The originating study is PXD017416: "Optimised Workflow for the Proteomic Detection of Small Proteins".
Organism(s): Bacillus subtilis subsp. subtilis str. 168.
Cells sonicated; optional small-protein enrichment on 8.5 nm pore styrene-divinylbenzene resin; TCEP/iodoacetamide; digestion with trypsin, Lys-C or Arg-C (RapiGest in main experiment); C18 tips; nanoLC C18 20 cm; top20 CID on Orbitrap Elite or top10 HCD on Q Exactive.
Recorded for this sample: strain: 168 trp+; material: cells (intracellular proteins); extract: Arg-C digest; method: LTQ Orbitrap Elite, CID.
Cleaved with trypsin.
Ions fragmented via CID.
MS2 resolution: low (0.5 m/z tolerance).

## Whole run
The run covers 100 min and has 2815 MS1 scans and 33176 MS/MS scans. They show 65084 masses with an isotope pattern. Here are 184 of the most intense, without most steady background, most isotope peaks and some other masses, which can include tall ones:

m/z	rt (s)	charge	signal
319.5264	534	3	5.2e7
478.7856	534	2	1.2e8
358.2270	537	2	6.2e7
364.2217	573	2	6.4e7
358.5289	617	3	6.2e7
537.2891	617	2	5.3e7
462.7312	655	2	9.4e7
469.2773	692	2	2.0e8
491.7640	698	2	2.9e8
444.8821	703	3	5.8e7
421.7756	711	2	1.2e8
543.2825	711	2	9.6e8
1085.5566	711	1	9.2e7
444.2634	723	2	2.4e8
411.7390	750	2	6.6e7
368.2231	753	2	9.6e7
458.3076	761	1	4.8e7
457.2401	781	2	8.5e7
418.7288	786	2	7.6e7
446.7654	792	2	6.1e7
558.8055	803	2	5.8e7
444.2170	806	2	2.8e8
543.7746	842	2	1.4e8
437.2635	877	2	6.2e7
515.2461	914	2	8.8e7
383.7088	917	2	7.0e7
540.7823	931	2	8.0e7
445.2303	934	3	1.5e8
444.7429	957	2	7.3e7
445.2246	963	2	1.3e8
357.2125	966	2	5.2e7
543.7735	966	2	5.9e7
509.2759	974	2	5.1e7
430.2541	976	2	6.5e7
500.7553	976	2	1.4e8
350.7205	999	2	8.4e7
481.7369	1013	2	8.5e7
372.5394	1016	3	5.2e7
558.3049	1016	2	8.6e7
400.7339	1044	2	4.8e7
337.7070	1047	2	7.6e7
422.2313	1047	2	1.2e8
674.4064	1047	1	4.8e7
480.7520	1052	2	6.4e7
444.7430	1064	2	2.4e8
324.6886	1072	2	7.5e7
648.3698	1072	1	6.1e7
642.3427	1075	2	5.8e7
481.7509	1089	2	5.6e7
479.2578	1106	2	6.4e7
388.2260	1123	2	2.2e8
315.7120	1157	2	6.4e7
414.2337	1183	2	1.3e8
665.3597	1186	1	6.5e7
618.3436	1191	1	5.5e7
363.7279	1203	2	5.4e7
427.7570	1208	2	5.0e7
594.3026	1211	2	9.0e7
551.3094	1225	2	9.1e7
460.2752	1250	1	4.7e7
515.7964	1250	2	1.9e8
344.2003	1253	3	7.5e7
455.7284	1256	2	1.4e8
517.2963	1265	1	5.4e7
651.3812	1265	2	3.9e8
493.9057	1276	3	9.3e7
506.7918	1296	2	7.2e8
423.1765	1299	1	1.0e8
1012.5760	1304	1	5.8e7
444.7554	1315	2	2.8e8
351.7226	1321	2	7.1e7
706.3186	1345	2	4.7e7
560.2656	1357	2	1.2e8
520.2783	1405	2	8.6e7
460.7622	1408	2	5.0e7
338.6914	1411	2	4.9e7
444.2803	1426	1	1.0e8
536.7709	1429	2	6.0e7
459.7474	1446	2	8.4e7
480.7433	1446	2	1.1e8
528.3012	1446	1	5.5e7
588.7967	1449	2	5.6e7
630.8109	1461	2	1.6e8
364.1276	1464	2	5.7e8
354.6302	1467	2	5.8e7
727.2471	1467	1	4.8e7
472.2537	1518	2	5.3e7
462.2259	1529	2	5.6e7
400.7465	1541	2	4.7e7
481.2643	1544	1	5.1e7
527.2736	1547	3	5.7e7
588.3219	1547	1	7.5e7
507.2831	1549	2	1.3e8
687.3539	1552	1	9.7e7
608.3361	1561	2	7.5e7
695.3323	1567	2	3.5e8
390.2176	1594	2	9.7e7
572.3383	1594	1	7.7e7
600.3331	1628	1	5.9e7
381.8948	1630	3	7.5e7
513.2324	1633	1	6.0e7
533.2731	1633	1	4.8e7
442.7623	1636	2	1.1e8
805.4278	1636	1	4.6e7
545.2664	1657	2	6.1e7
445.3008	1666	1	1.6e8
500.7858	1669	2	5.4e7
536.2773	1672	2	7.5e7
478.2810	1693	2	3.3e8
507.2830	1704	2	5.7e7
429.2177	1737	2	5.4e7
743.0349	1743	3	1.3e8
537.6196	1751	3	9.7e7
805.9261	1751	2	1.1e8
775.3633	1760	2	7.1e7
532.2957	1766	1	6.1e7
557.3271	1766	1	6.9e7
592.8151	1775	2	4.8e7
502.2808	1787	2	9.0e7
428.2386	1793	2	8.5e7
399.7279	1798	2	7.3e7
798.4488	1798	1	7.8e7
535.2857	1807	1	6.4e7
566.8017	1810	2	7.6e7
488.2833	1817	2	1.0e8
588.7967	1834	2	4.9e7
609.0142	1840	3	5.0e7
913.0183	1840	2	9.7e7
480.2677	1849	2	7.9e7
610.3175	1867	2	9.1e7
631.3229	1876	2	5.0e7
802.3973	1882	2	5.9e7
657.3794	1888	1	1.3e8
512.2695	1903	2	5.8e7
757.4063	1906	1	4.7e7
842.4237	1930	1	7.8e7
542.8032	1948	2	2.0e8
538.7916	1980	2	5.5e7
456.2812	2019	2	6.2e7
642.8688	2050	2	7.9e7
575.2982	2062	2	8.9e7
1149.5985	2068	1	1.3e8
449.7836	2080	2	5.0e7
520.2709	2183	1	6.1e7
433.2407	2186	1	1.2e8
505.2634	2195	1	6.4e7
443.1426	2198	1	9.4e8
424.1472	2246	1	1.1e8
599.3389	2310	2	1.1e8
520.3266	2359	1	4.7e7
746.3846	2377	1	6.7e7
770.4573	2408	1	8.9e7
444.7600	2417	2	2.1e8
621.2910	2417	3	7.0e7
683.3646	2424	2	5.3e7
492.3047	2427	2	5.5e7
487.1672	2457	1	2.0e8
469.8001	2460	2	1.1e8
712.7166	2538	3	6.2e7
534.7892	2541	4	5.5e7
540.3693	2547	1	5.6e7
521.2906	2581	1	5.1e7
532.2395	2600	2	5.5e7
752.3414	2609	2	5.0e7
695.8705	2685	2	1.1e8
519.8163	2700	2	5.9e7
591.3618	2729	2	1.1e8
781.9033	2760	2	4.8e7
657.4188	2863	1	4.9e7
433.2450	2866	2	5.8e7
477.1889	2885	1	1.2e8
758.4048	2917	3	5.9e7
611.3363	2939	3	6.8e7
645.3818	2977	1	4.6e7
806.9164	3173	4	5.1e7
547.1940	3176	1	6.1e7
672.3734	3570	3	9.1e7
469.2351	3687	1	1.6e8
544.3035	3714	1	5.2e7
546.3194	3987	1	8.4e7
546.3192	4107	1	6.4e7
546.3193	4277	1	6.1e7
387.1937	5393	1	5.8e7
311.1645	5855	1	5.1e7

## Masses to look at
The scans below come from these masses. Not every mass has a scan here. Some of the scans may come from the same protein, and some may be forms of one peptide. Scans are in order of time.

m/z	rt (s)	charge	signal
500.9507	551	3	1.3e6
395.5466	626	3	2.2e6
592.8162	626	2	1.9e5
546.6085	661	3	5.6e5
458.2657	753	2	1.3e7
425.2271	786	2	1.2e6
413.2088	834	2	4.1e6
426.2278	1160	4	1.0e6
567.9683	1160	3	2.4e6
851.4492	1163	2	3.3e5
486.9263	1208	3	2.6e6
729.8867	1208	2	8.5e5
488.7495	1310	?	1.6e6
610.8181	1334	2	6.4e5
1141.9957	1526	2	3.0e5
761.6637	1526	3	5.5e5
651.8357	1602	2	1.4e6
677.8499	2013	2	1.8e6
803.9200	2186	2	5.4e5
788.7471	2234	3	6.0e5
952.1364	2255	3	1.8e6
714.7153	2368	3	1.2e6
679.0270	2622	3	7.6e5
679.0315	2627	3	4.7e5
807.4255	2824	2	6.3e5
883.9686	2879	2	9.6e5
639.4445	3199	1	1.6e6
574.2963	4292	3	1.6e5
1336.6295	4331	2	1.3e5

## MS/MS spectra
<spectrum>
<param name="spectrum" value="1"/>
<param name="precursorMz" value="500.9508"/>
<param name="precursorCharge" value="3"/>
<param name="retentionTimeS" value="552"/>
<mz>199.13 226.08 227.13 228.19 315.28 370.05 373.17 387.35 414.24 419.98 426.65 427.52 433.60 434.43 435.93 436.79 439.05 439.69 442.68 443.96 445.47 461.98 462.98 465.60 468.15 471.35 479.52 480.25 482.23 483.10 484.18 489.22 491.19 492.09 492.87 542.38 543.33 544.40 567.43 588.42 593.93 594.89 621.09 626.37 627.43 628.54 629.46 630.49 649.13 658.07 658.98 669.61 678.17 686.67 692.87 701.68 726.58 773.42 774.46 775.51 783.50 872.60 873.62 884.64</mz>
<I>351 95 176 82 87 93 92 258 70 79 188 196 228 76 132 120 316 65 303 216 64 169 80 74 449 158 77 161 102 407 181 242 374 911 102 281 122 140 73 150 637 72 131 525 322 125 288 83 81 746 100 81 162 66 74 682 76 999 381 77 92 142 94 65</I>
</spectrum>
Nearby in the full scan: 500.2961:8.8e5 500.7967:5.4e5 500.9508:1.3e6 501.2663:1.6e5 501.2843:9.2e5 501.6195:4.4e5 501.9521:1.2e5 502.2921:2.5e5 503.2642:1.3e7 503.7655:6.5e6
Fragment annotation:
445.47  y4
542.38  y5
629.46  y6
544.40  y10^2
593.93  y11^2
658.07  y12^2
439.05  y12^3
701.68  y13^2
468.15  y13^3
414.24  b4
373.17  b7^2
872.60  b8
621.09  b12^2
678.17  b13^2
315.28  b3 or y6^2
480.25  b9^2 or y9^2
630.49  y6 isotope
873.62  b8 isotope
Proposed peptide: VSKVENSKSPALNK (confidence 99%)
From: Small ribosomal subunit protein uS12 (rpsL, P21472)

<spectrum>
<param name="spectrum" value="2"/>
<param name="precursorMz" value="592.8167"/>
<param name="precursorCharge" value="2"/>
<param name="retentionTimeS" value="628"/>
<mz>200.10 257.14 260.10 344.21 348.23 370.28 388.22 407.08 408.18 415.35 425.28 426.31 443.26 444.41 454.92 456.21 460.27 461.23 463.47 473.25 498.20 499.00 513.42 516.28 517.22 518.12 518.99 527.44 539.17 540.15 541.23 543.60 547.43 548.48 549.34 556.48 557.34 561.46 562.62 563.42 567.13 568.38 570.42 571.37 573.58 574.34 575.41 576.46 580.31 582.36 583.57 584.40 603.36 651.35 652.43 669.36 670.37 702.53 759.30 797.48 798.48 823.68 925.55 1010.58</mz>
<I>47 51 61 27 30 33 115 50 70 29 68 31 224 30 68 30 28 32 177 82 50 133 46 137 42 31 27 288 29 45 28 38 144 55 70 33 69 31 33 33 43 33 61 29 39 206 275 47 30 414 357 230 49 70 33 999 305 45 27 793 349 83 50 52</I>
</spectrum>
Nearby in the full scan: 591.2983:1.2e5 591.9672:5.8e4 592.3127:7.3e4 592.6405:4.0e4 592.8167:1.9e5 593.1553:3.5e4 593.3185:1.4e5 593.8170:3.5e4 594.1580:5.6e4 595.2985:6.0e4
Fragment annotation:
582.36  y4
669.36  y5
797.48  y6
925.55  y7
463.47  y7^2
499.00  y8^2
527.44  y9^2
260.10  b3
388.22  b4
516.28  b5
603.36  b6
1010.58  b9
651.35  y5-18
370.28  b4-18
575.41  a6
517.22  b5 isotope
652.43  y5-18 isotope
670.37  y5 isotope
798.48  y6 isotope
Proposed peptide: MGAKKSPFYR (confidence 99%)
From: Small ribosomal subunit protein bS16 (rpsP, P21474)

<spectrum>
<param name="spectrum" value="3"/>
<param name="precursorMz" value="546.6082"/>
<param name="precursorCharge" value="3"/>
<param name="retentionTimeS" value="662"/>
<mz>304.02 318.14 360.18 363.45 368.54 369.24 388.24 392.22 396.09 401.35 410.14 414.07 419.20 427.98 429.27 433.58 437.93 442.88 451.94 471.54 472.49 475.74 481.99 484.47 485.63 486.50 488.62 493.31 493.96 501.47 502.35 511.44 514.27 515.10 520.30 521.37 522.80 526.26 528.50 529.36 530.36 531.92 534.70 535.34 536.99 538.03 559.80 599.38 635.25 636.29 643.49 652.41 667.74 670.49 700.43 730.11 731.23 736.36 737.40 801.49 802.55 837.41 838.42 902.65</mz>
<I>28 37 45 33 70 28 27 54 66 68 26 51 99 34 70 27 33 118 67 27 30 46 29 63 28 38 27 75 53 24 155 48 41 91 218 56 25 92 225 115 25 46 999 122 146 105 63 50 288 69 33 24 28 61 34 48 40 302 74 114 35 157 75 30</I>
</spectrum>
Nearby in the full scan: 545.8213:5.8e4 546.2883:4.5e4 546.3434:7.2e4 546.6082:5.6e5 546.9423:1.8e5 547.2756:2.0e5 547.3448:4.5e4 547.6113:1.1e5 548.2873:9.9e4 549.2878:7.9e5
Fragment annotation:
360.18  y3
520.30  y4
635.25  y5
736.36  y6
837.41  y7
419.20  y7^2
599.38  b6
670.49  b7
801.49  b8
902.65  b9
559.80  b11^2
442.88  b9-18^2
502.35  b10^2 or y4-18
521.37  y4 isotope
636.29  y5 isotope
737.40  y6 isotope
802.55  b8 isotope
838.42  y7 isotope
Proposed peptide: GTKKALAMTTDC(+57.02)NAR (confidence 99%)
From: Phosphoribosylformylglycinamidine synthase subunit PurL (purL, P12042)

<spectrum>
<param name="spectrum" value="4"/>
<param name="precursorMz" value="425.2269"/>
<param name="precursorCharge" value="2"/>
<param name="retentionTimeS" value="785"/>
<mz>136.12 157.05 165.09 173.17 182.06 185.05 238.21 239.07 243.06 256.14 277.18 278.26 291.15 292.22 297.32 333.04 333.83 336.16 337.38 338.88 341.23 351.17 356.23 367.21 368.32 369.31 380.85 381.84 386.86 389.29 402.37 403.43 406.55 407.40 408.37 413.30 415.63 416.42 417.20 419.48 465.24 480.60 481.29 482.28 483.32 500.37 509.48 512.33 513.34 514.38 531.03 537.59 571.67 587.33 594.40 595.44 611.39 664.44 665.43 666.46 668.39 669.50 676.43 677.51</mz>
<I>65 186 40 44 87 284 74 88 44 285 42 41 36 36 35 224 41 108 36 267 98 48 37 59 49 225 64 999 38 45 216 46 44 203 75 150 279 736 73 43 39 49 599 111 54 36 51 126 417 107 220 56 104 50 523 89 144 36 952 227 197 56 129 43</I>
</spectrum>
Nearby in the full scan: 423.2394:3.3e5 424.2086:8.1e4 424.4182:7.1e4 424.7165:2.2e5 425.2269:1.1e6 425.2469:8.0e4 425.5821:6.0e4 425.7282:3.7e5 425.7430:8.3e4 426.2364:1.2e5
Fragment annotation:
182.06  y1
239.07  y2
367.21  y3
481.29  y4
594.40  y5
665.43  y6
381.84  y7^2
185.05  b2
256.14  b3
369.31  b4
483.32  b5
611.39  b6
668.39  b7
238.21  b3-18
351.17  b4-18
465.24  b5-18
157.05  a2
341.23  a4
416.42  precursor-18^2
136.12  imm. Y
482.28  y4 isotope
595.44  y5 isotope
666.46  y6 isotope
669.50  b7 isotope
Proposed peptide: SPALNKGY (confidence 99%)
From: Small ribosomal subunit protein uS12 (rpsL, P21472)

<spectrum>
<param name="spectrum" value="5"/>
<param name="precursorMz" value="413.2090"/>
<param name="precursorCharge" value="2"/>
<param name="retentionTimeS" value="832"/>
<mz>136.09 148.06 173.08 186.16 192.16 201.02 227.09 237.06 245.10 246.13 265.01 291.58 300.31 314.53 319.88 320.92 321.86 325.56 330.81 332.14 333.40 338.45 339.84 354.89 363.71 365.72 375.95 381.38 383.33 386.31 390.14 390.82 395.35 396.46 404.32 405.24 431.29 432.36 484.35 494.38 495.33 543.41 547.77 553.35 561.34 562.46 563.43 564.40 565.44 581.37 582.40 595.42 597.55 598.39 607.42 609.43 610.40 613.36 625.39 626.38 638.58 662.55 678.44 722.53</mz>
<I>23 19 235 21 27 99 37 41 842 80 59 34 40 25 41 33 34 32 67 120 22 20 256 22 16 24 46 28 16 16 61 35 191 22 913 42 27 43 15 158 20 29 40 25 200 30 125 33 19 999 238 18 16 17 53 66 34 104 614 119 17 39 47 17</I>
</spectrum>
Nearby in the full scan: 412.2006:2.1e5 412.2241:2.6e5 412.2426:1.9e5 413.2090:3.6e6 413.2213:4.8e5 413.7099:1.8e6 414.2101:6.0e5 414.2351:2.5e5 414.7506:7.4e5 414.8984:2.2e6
Fragment annotation: nothing assigned
Proposed peptide: unassigned

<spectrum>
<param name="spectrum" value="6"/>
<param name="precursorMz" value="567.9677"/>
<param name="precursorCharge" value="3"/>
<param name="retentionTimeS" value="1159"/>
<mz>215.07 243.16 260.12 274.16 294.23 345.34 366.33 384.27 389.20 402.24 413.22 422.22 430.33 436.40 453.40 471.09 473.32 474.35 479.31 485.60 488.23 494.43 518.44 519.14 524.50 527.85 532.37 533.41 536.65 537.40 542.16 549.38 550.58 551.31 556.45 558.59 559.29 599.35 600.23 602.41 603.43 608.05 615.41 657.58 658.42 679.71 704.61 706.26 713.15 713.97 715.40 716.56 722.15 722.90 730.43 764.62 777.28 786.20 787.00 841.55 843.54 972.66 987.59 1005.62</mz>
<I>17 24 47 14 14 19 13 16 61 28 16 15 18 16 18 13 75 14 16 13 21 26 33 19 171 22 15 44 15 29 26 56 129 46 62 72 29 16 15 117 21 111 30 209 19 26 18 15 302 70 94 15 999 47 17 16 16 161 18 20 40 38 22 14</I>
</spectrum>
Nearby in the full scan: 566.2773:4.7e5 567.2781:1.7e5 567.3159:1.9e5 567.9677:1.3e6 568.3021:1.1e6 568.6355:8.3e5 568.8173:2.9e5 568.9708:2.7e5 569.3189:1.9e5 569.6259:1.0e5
Fragment annotation:
473.32  y4
602.41  y5
843.54  y7
972.66  y8
608.05  y10^2
657.58  y11^2
722.15  y12^2
786.20  y13^2
524.50  y13^3
260.12  b2
389.20  b3
488.23  b4
987.59  b8
494.43  b8^2
615.41  b10^2
713.15  y12-18^2
243.16  b2-17
550.58  y9^2 or b9^2
474.35  y4 isotope
603.43  y5 isotope
Proposed peptide: MKEVNKEQIEQAVR (confidence 99%)
From: GTP cyclohydrolase 1 (folE, P19465)

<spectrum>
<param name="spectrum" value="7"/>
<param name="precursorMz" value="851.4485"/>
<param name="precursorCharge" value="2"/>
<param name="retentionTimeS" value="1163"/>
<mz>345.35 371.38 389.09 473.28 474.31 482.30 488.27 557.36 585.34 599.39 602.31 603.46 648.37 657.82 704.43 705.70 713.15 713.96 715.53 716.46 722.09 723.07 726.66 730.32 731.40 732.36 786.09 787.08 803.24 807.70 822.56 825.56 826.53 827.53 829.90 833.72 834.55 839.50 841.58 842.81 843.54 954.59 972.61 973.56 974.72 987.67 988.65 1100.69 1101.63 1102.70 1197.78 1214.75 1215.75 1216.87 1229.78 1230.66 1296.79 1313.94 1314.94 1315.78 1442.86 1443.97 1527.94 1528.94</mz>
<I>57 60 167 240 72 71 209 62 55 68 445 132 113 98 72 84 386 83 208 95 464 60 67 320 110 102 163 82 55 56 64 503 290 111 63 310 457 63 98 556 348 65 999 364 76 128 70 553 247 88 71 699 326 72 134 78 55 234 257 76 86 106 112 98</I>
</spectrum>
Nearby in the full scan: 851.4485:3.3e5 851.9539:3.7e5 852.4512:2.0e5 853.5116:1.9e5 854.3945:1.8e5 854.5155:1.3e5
Same neutral mass as scan 6, in a different charge state and at about the same time. Shared peaks include that scan's b4, b8, y4, y7, y8, y11^2, y12^2 and y13^2.
Fragment annotation:
345.35  y3
473.28  y4
715.53  y6
843.54  y7
972.61  y8
1100.69  y9
1214.75  y10
1313.94  y11
657.82  y11^2
1442.86  y12
722.09  y12^2
786.09  y13^2
389.09  b3
488.27  b4
730.32  b6
987.67  b8
1229.78  b10
1527.94  b13
954.59  y8-18
1197.78  y10-17
1296.79  y11-17
371.38  b3-18
841.58  b7-18
602.31  y5 or b5
842.81  precursor-18^2
474.31  y4 isotope
716.46  y6 isotope
731.40  b6 isotope
973.56  y8 isotope
988.65  b8 isotope
1101.63  y9 isotope
1215.75  y10 isotope
1230.66  b10 isotope
1528.94  b13 isotope
Proposed peptide: MKEVNKEQIEQAVR (confidence 99%)
From: GTP cyclohydrolase 1 (folE, P19465)

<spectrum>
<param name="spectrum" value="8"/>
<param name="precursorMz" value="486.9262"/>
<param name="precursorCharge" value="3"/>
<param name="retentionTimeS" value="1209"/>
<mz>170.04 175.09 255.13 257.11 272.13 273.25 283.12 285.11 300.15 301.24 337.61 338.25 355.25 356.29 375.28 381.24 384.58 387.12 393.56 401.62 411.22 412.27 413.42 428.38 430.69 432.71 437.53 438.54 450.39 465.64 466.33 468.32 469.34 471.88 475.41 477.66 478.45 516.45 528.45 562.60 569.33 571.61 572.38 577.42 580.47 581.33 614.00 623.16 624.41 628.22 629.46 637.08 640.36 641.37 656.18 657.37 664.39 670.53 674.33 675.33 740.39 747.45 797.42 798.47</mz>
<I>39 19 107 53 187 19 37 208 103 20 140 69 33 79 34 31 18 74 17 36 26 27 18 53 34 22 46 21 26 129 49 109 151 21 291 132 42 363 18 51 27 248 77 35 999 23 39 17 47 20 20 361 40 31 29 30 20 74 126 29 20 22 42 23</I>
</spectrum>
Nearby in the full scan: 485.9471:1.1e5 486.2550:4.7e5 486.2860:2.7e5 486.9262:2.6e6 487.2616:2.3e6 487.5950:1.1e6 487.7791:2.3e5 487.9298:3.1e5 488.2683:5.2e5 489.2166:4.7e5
Fragment annotation:
375.28  y3
577.42  y5
674.33  y6
337.61  y6^2
465.64  y9^2
516.45  y10^2
580.47  y11^2
637.08  y12^2
300.15  b2
657.37  b6
411.22  b3-17
272.13  a2
571.61  y11-18^2 or y11-17^2
675.33  y6 isotope
Proposed peptide: WLQTGAKPSDTVR (confidence 99%)
From: Small ribosomal subunit protein bS16 (rpsP, P21474)

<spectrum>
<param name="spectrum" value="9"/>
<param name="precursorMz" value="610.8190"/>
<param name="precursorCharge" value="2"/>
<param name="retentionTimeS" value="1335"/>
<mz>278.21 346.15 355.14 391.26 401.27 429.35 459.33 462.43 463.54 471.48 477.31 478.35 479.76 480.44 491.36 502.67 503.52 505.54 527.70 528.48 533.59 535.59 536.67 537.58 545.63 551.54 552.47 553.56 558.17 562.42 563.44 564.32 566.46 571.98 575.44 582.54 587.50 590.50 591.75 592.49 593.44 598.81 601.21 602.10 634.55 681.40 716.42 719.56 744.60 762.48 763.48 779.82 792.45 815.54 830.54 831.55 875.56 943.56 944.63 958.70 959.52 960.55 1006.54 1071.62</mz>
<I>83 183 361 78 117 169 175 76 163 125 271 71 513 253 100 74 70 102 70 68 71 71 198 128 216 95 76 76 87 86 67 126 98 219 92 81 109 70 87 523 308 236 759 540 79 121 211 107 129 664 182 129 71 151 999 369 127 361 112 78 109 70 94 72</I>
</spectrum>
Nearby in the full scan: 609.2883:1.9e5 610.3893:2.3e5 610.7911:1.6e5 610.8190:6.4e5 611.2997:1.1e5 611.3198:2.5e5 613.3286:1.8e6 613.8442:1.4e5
Fragment annotation: nothing assigned
Proposed peptide: none found

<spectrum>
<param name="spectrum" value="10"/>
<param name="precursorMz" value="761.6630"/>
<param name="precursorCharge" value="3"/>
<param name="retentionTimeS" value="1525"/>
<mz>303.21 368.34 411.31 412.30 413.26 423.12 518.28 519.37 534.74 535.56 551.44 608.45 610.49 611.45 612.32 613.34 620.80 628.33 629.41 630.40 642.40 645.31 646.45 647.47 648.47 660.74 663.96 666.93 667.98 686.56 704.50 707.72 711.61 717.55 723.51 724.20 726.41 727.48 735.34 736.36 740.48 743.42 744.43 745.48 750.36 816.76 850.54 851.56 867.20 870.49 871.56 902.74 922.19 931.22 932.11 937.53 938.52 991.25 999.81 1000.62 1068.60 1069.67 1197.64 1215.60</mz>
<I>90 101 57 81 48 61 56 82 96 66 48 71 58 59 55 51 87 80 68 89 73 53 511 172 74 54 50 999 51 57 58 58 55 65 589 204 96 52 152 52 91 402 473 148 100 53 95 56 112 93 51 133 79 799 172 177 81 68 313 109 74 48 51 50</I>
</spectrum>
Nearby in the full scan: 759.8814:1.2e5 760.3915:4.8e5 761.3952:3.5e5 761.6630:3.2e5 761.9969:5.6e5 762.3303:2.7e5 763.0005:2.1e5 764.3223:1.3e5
Fragment annotation:
303.21  y2
735.34  y6
368.34  y6^2
850.54  y7
937.53  y8
663.96  y11^2
867.20  y15^2
902.74  y16^2
931.22  y17^2
999.81  y18^2
666.93  y18^3
723.51  y20^3
423.12  b4
551.44  b6
870.49  b9
1215.60  b12
608.45  b12^2
630.40  y5-18
534.74  y9^2 or b11-18^2
736.36  y6 isotope
851.56  y7 isotope
871.56  b9 isotope
938.52  y8 isotope
Proposed peptide: DGIHGATFASEEMSDSSEEKR (confidence 99%)
From: Phosphoribosylformylglycinamidine synthase subunit PurL (purL, P12042)

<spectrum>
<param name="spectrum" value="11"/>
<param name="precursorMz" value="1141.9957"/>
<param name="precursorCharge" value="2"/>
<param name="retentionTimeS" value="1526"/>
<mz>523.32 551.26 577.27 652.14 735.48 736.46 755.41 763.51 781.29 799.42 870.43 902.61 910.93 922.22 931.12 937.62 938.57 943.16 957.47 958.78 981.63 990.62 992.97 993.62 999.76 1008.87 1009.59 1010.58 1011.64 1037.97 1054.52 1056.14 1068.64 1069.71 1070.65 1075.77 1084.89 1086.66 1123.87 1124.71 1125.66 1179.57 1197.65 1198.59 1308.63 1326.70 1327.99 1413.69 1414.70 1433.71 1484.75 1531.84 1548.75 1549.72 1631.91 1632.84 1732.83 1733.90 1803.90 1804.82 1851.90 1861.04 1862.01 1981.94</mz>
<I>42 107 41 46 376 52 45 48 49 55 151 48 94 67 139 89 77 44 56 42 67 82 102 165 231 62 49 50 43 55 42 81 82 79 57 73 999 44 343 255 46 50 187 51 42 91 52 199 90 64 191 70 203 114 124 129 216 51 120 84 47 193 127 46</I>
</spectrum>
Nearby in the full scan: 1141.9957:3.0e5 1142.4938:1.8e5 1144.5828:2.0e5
Same neutral mass as scan 10, in a different charge state and at about the same time. Recurring here: scan 10's b6, b9, y6, y8, y16^2, y17^2 and y18^2.
Fragment annotation:
735.48  y6
937.62  y8
1197.65  y10
1326.70  y11
1413.69  y12
1484.75  y13
1631.91  y14
1732.83  y15
1803.90  y16
902.61  y16^2
1861.04  y17
931.12  y17^2
999.76  y18^2
1056.14  y19^2
1084.89  y20^2
551.26  b6
799.42  b8
870.43  b9
957.47  b10
1086.66  b11
1433.71  b14
1548.75  b15
1851.90  b18
1179.57  y10-18
1308.63  y11-18
990.62  y18-18^2
1075.77  y20-18^2
523.32  a6
1068.64  y9 or b11-18
736.46  y6 isotope
1198.59  y10 isotope
1414.70  y12 isotope
1549.72  b15 isotope
1632.84  y14 isotope
1733.90  y15 isotope
1804.82  y16 isotope
1862.01  y17 isotope
Proposed peptide: DGIHGATFASEEMSDSSEEKR (confidence 99%)
From: Phosphoribosylformylglycinamidine synthase subunit PurL (purL, P12042)

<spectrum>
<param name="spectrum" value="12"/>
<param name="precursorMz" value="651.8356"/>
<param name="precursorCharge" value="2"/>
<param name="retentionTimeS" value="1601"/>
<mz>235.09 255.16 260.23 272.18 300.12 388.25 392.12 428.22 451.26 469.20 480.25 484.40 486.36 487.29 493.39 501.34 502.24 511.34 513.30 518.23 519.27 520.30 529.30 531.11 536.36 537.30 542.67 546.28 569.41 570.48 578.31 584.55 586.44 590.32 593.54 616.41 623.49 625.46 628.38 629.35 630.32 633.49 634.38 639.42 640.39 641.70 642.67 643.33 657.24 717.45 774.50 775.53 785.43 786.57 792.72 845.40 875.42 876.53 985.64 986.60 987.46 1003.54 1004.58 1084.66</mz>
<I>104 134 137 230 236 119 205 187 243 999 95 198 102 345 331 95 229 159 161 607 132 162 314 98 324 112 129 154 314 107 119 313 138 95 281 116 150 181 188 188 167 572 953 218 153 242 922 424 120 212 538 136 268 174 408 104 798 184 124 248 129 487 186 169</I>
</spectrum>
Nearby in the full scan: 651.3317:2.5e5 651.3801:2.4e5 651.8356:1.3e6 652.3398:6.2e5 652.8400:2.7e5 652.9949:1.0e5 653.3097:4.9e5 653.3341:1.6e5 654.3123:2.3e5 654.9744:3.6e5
Relative to scan 8, this peptide measures about 156.10 Da lighter. Recurring here: that scan's b2 and b6. Moved by the same mass, divided by the ion's charge: that scan's y6 to 518.23 (y5 here), y11^2 to 502.24 (y10^2 here).
Fragment annotation:
518.23  y5
717.45  y7
774.50  y8
875.42  y9
1003.54  y10
502.24  y10^2
300.12  b2
428.22  b3
529.30  b4
586.44  b5
657.24  b6
785.43  b7
1084.66  b10
511.34  b4-18
639.42  b6-18
272.18  a2
501.34  a4
629.35  y6-17 or a6
642.67  precursor-18^2
519.27  y5 isotope
775.53  y8 isotope
786.57  b7 isotope
876.53  y9 isotope
1004.58  y10 isotope
Proposed peptide: WLQTGAKPSDTV (confidence 99%)
From: Small ribosomal subunit protein bS16 (rpsP, P21474)

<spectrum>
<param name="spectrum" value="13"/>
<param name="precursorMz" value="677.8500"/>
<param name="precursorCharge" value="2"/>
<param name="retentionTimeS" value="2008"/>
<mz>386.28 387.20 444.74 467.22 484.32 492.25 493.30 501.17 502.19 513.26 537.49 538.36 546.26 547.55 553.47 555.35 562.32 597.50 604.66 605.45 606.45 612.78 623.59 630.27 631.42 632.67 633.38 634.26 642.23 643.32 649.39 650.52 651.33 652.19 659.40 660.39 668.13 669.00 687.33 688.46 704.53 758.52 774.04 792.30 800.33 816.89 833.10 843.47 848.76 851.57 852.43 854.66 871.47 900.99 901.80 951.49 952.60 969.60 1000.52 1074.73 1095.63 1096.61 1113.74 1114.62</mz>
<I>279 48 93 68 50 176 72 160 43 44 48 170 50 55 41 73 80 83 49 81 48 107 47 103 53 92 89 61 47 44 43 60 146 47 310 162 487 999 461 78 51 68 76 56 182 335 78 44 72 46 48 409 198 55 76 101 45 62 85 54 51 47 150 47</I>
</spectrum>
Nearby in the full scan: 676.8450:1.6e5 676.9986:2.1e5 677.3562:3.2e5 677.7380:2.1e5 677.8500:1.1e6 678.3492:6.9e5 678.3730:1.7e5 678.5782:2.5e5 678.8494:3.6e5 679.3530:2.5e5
Fragment annotation:
386.28  y3
501.17  y4
630.27  y5
687.33  y6
800.33  y7
871.47  y8
1000.52  y9
1113.74  y10
555.35  b5
854.66  b8
969.60  b9
1095.63  y10-18
467.22  b4-17
538.36  b5-17
650.52  b6-18
651.33  b6-17
951.49  b9-18
669.00  precursor-18^2
387.20  y3 isotope
502.19  y4 isotope
631.42  y5 isotope
652.19  b6-17 isotope
688.46  y6 isotope
1114.62  y10 isotope
Proposed peptide: QILEAIGEDPNR (confidence 99%)
From: GTP cyclohydrolase 1 (folE, P19465)

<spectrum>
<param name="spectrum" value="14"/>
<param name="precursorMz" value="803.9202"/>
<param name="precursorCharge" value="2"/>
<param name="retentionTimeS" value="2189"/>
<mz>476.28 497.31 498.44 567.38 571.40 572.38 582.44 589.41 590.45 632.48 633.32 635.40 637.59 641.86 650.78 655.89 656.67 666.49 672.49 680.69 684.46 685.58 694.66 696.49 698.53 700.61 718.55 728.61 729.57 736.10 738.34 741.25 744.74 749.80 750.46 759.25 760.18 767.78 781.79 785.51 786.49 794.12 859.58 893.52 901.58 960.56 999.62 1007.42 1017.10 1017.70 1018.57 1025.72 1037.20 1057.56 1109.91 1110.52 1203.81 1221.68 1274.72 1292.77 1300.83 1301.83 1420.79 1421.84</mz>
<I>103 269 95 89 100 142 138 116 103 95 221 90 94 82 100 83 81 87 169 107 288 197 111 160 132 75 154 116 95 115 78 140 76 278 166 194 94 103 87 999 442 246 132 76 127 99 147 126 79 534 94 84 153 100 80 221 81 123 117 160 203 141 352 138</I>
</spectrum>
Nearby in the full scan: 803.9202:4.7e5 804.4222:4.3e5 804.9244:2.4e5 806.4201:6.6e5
Fragment annotation:
582.44  y6
696.49  y7
859.58  y8
960.56  y9
1017.70  y10
1221.68  b11
1292.77  b12
1420.79  b13
999.62  y10-18
572.38  b5-18
893.52  b8-18
1274.72  b12-18
1018.57  y10 isotope
1421.84  b13 isotope
Proposed peptide: FIETVGTYNPVAKPA (confidence 99%)
From: Small ribosomal subunit protein bS16 (rpsP, P21474)

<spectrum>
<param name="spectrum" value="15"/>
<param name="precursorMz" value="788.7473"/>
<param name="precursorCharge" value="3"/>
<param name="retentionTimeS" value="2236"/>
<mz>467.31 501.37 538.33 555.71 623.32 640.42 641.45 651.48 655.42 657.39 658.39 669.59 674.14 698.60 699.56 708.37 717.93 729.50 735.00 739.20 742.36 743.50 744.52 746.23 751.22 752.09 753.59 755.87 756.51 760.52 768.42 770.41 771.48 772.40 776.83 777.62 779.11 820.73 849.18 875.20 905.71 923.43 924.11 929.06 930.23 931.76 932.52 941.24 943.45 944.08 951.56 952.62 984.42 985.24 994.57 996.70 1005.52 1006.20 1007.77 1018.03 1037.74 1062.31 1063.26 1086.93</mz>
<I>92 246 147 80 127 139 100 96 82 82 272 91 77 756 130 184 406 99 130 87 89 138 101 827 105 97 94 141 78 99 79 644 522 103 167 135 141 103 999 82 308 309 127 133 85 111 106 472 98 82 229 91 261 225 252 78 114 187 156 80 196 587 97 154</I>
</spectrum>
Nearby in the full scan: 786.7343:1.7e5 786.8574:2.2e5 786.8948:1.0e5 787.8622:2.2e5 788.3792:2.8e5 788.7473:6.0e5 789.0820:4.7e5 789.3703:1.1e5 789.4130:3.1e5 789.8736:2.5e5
Fragment annotation:
501.37  y4
729.50  y6
698.60  y12^2
755.87  y13^2
820.73  y14^2
849.18  y15^2
905.71  y16^2
941.24  y17^2
1005.52  y18^2
1062.31  y19^2
746.23  y20^3
875.20  b16^2
996.70  y18-18^2
538.33  b5-17
951.56  b9-18
923.43  b17-18^2
952.62  b9-18 isotope
Proposed peptide: QILEAIGEDPNREGLLDTPKR (confidence 98%)
From: GTP cyclohydrolase 1 (folE, P19465)

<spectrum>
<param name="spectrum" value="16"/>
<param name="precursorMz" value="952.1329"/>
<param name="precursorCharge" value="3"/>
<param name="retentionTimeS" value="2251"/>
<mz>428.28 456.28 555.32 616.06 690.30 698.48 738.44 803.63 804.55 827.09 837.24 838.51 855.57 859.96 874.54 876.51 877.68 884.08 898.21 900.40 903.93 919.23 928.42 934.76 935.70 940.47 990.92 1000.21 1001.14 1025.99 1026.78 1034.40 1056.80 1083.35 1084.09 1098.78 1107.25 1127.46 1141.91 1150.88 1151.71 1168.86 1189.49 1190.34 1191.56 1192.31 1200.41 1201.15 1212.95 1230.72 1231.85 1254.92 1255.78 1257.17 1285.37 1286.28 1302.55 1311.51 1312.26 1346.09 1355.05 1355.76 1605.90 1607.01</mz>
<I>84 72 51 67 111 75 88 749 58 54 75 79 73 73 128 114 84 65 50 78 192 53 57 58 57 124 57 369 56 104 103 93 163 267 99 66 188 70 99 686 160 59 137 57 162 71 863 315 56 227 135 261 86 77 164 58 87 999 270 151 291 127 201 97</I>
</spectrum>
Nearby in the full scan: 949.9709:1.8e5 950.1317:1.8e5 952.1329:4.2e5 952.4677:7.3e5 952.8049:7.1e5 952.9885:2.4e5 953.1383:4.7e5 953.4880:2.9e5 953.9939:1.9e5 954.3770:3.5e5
Fragment annotation: nothing assigned
Proposed peptide: no peptide assigned

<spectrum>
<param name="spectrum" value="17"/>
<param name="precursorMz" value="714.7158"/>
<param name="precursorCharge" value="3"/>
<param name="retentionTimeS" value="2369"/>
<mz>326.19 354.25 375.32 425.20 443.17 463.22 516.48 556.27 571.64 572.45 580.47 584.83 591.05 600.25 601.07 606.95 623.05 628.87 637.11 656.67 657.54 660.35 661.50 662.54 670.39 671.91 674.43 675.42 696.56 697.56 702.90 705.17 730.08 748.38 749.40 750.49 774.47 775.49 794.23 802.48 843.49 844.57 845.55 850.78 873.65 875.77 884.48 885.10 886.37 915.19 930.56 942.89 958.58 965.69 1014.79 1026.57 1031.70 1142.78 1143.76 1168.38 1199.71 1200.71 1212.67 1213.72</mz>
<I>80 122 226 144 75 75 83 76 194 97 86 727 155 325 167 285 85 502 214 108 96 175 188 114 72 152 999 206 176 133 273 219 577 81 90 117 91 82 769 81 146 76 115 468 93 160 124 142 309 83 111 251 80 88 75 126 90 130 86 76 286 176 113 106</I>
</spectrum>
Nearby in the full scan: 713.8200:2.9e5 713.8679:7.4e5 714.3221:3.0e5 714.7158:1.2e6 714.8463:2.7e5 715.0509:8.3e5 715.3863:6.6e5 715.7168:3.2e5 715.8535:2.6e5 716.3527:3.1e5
Against scan 8, the neutral mass is about 683.37 Da heavier. The peaks in common include scan 8's y3, y6, y10^2, y11^2 and y12^2.
Fragment annotation:
375.32  y3
674.43  y6
802.48  y7
873.65  y8
930.56  y9
1031.70  y10
516.48  y10^2
580.47  y11^2
637.11  y12^2
730.08  y13^2
794.23  y14^2
850.78  y15^2
886.37  y16^2
942.89  y17^2
628.87  y17^3
671.91  y18^3
443.17  b4
1212.67  b10
606.95  b10^2
884.48  b16^2
354.25  b3-18
774.47  b14-18^2
425.20  b4-18 or y12^3
675.42  y6 isotope
1213.72  b10 isotope
Proposed peptide: EELALKWLQTGAKPSDTVR (confidence 99%)
From: Small ribosomal subunit protein bS16 (rpsP, P21474)

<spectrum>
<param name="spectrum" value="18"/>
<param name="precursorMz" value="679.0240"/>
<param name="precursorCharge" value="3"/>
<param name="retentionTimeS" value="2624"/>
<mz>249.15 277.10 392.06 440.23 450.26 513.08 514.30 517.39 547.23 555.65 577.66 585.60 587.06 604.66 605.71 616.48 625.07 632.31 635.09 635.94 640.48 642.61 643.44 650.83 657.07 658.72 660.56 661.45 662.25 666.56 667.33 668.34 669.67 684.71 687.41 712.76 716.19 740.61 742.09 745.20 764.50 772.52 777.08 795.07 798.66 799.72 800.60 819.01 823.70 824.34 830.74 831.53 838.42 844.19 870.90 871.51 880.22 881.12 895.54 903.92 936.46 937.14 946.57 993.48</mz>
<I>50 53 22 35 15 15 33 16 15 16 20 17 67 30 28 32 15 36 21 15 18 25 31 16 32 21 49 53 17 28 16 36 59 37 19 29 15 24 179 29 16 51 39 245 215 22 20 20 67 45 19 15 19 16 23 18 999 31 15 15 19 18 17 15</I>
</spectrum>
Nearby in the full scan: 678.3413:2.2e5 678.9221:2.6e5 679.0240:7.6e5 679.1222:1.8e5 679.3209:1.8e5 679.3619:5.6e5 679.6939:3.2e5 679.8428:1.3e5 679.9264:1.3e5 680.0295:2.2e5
Fragment annotation:
616.48  y6
742.09  y15^2
798.66  y16^2
880.22  y17^2
277.10  b2
440.23  b3
668.34  b5
795.07  b15^2
249.15  a2
Proposed peptide: YLYLDPEVGGKIAVAEAAR (confidence 90%)
From: Phosphoribosylformylglycinamidine synthase subunit PurL (purL, P12042)

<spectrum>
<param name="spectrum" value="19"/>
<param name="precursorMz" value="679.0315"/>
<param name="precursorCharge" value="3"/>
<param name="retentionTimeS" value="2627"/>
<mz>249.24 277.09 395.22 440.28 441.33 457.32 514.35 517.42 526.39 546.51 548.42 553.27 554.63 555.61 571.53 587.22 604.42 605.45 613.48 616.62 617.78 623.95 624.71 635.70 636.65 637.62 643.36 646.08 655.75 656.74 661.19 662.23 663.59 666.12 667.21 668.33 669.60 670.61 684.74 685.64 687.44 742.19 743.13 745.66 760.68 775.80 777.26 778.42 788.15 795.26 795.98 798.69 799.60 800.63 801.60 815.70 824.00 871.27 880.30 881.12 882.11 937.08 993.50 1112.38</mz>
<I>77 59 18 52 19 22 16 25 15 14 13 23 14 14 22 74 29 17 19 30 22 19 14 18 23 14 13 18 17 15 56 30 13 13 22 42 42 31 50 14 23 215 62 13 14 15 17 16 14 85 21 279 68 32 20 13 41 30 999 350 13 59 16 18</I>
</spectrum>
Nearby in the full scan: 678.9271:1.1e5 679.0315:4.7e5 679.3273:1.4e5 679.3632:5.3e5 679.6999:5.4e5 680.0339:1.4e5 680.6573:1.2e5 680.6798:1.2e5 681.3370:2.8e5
Same precursor as scan 18 and at about the same time. The peaks in common include scan 18's b2, b3, b5, b15^2, y15^2, y16^2 and y17^2.
Fragment annotation:
517.42  y5
687.44  y7
571.53  y12^2
684.74  y14^2
742.19  y15^2
798.69  y16^2
880.30  y17^2
587.22  y17^3
277.09  b2
440.28  b3
553.27  b4
668.33  b5
795.26  b15^2
249.24  a2
441.33  b3 isotope
Proposed peptide: YLYLDPEVGGKIAVAEAAR (confidence 99%)
From: Phosphoribosylformylglycinamidine synthase subunit PurL (purL, P12042)

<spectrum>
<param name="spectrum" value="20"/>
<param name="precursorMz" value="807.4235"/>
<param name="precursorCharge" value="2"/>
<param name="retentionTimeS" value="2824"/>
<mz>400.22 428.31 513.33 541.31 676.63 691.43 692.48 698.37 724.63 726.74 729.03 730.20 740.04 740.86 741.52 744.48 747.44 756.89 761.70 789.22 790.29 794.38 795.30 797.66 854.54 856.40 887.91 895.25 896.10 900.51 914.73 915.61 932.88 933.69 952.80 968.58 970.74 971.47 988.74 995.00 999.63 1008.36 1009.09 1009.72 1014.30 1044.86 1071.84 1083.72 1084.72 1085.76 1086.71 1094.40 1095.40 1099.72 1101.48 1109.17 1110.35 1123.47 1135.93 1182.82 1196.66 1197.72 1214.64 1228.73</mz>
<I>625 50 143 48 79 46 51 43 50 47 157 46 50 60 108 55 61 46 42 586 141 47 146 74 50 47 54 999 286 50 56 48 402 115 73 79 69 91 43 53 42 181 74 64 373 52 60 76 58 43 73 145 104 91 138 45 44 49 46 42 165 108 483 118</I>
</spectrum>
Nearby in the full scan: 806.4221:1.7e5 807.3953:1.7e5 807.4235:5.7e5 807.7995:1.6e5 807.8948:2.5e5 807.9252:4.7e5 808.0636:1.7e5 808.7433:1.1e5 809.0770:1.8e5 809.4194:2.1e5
Fragment annotation:
400.22  y3
513.33  y4
741.52  y6
854.54  y7
968.58  y8
1099.72  y9
1228.73  y10
1101.48  b11
1214.64  b12
856.40  b9-17
971.47  b10-17
1196.66  b12-18
1197.72  b12-18 isotope
Proposed peptide: AGSGIEMNLDLIPQR (confidence 95%)
From: Phosphoribosylformylglycinamidine synthase subunit PurL (purL, P12042)

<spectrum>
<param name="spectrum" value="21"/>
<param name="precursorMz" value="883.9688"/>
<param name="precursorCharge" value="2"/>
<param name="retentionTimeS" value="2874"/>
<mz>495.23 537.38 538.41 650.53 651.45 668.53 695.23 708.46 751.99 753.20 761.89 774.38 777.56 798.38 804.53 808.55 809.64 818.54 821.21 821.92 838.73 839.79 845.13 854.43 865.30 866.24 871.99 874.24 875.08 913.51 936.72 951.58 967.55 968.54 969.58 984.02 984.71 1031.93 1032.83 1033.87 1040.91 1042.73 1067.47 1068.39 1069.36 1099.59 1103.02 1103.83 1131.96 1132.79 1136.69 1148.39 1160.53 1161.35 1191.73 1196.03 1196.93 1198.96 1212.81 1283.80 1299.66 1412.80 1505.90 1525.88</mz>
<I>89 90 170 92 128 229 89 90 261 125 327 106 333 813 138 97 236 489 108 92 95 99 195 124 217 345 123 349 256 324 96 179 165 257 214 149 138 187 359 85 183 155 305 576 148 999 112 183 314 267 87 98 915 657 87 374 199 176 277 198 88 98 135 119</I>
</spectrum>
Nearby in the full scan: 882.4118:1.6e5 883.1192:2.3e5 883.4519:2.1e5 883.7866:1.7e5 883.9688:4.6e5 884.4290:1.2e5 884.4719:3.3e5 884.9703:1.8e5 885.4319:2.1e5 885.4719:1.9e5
Compared with scan 13, the neutral mass is about 412.24 Da heavier. The peaks in common include that scan's b8. Shifted by that mass: that scan's y3 to 798.38 (y7 here), y4 to 913.51 (y8 here), y5 to 1042.73 (y9 here), y6 to 1099.59 (y10 here), y7 to 1212.81 (y11 here).
Fragment annotation:
798.38  y7
913.51  y8
1042.73  y9
1099.59  y10
1212.81  y11
1283.80  y12
1412.80  y13
1525.88  y14
668.53  b6
854.43  b8
761.89  b14^2
818.54  b15^2
537.38  b5-18
538.41  b5-17
650.53  b6-18
651.45  b6-17
708.46  b7-17
951.58  b9-18
Proposed peptide: QILEAIGEDPNREGLL (confidence 99%)
From: GTP cyclohydrolase 1 (folE, P19465)

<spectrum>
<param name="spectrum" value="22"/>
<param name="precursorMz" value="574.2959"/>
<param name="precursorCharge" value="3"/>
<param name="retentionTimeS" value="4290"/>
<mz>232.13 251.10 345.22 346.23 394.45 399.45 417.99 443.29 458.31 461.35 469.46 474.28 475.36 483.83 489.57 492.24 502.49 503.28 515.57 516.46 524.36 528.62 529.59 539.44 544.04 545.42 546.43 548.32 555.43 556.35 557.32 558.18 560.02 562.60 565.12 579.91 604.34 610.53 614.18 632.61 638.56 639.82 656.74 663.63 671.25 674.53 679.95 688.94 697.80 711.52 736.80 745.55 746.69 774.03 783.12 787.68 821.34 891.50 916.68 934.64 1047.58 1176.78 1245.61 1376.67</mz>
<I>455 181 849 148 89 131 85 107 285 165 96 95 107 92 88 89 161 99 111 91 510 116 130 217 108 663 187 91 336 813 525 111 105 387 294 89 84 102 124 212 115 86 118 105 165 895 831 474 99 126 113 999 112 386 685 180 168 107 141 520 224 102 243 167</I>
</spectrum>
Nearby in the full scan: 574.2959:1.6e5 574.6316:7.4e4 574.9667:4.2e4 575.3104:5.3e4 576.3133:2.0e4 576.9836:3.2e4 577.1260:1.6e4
Fragment annotation:
232.13  y2
345.22  y3
458.31  y4
545.42  y5
674.53  y6
787.68  y7
394.45  y7^2
560.02  y10^2
783.12  y14^2
474.28  b5
821.34  b8
934.64  b9
1047.58  b10
524.36  b10^2
1176.78  b11
632.61  b12^2
1376.67  b13
688.94  b13^2
745.55  b14^2
774.03  b15^2
515.57  b10-18^2
579.91  b11-18^2
1245.61  b12-18
679.95  b13-18^2
546.43  y5 isotope
Proposed peptide: GVSDDEFALIESILGR (confidence 99%)
From: Phosphoribosylformylglycinamidine synthase subunit PurL (purL, P12042)

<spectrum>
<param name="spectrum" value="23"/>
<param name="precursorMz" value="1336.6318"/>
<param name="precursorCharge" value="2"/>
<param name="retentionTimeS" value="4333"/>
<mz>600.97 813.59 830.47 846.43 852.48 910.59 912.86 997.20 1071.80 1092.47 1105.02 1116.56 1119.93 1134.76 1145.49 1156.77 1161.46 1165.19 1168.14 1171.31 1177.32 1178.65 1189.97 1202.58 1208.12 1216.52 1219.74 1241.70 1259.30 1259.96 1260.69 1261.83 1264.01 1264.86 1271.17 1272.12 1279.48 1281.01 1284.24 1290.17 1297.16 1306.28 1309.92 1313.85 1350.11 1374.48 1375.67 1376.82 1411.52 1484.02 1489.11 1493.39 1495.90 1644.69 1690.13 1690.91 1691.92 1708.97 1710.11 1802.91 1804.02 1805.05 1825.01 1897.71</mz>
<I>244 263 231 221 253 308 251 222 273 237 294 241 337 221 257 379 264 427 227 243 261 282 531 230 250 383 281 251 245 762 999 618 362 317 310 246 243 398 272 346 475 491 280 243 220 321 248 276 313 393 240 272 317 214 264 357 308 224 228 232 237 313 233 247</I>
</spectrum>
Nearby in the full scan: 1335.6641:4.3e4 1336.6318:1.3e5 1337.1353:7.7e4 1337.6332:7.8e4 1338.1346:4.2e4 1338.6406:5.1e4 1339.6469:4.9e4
Fragment annotation: nothing assigned
Proposed peptide: not identified

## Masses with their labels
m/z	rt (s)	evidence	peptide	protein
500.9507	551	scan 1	VSKVENSKSPALNK	rpsL
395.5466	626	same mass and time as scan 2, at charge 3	MGAKKSPFYR	rpsP
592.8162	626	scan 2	MGAKKSPFYR	rpsP
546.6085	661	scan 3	GTKKALAMTTDC(+57.02)NAR	purL
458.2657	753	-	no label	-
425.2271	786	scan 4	SPALNKGY	rpsL
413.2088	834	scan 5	no label	-
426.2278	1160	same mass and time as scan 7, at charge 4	MKEVNKEQIEQAVR	folE
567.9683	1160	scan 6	MKEVNKEQIEQAVR	folE
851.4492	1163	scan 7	MKEVNKEQIEQAVR	folE
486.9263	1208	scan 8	WLQTGAKPSDTVR	rpsP
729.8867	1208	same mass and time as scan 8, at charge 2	WLQTGAKPSDTVR	rpsP
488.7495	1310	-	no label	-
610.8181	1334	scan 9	no label	-
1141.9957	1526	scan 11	DGIHGATFASEEMSDSSEEKR	purL
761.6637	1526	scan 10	DGIHGATFASEEMSDSSEEKR	purL
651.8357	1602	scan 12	WLQTGAKPSDTV	rpsP
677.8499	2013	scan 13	QILEAIGEDPNR	folE
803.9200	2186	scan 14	FIETVGTYNPVAKPA	rpsP
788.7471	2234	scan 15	QILEAIGEDPNREGLLDTPKR	folE
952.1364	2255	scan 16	no label	-
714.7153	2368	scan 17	EELALKWLQTGAKPSDTVR	rpsP
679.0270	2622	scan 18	YLYLDPEVGGKIAVAEAAR	purL
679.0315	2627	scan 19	YLYLDPEVGGKIAVAEAAR	purL
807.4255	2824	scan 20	AGSGIEMNLDLIPQR	purL
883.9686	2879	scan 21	QILEAIGEDPNREGLL	folE
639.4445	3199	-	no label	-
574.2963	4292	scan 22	GVSDDEFALIESILGR	purL
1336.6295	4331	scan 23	no label	-

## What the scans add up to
- Scans 1 and 4: 2 peptides of Small ribosomal subunit protein uS12 (rpsL, P21472). These scans cover residues 13-28 of its 138 residues.
- Scans 2, 8, 12, 14 and 17: 5 peptides of Small ribosomal subunit protein bS16 (rpsP, P21474). These scans cover residues 10-19, 33-47 and 53-71 of its 90 residues.
- Scans 3, 10, 11, 18, 19, 20 and 22: 5 peptides of Phosphoribosylformylglycinamidine synthase subunit PurL (purL, P12042). These scans cover residues 22-37, 221-241, 290-304 and 453-486 of its 742 residues.
- Scans 6, 7, 13, 15 and 21: 4 peptides of GTP cyclohydrolase 1 (folE, P19465). These scans cover residues 1-35 of its 190 residues.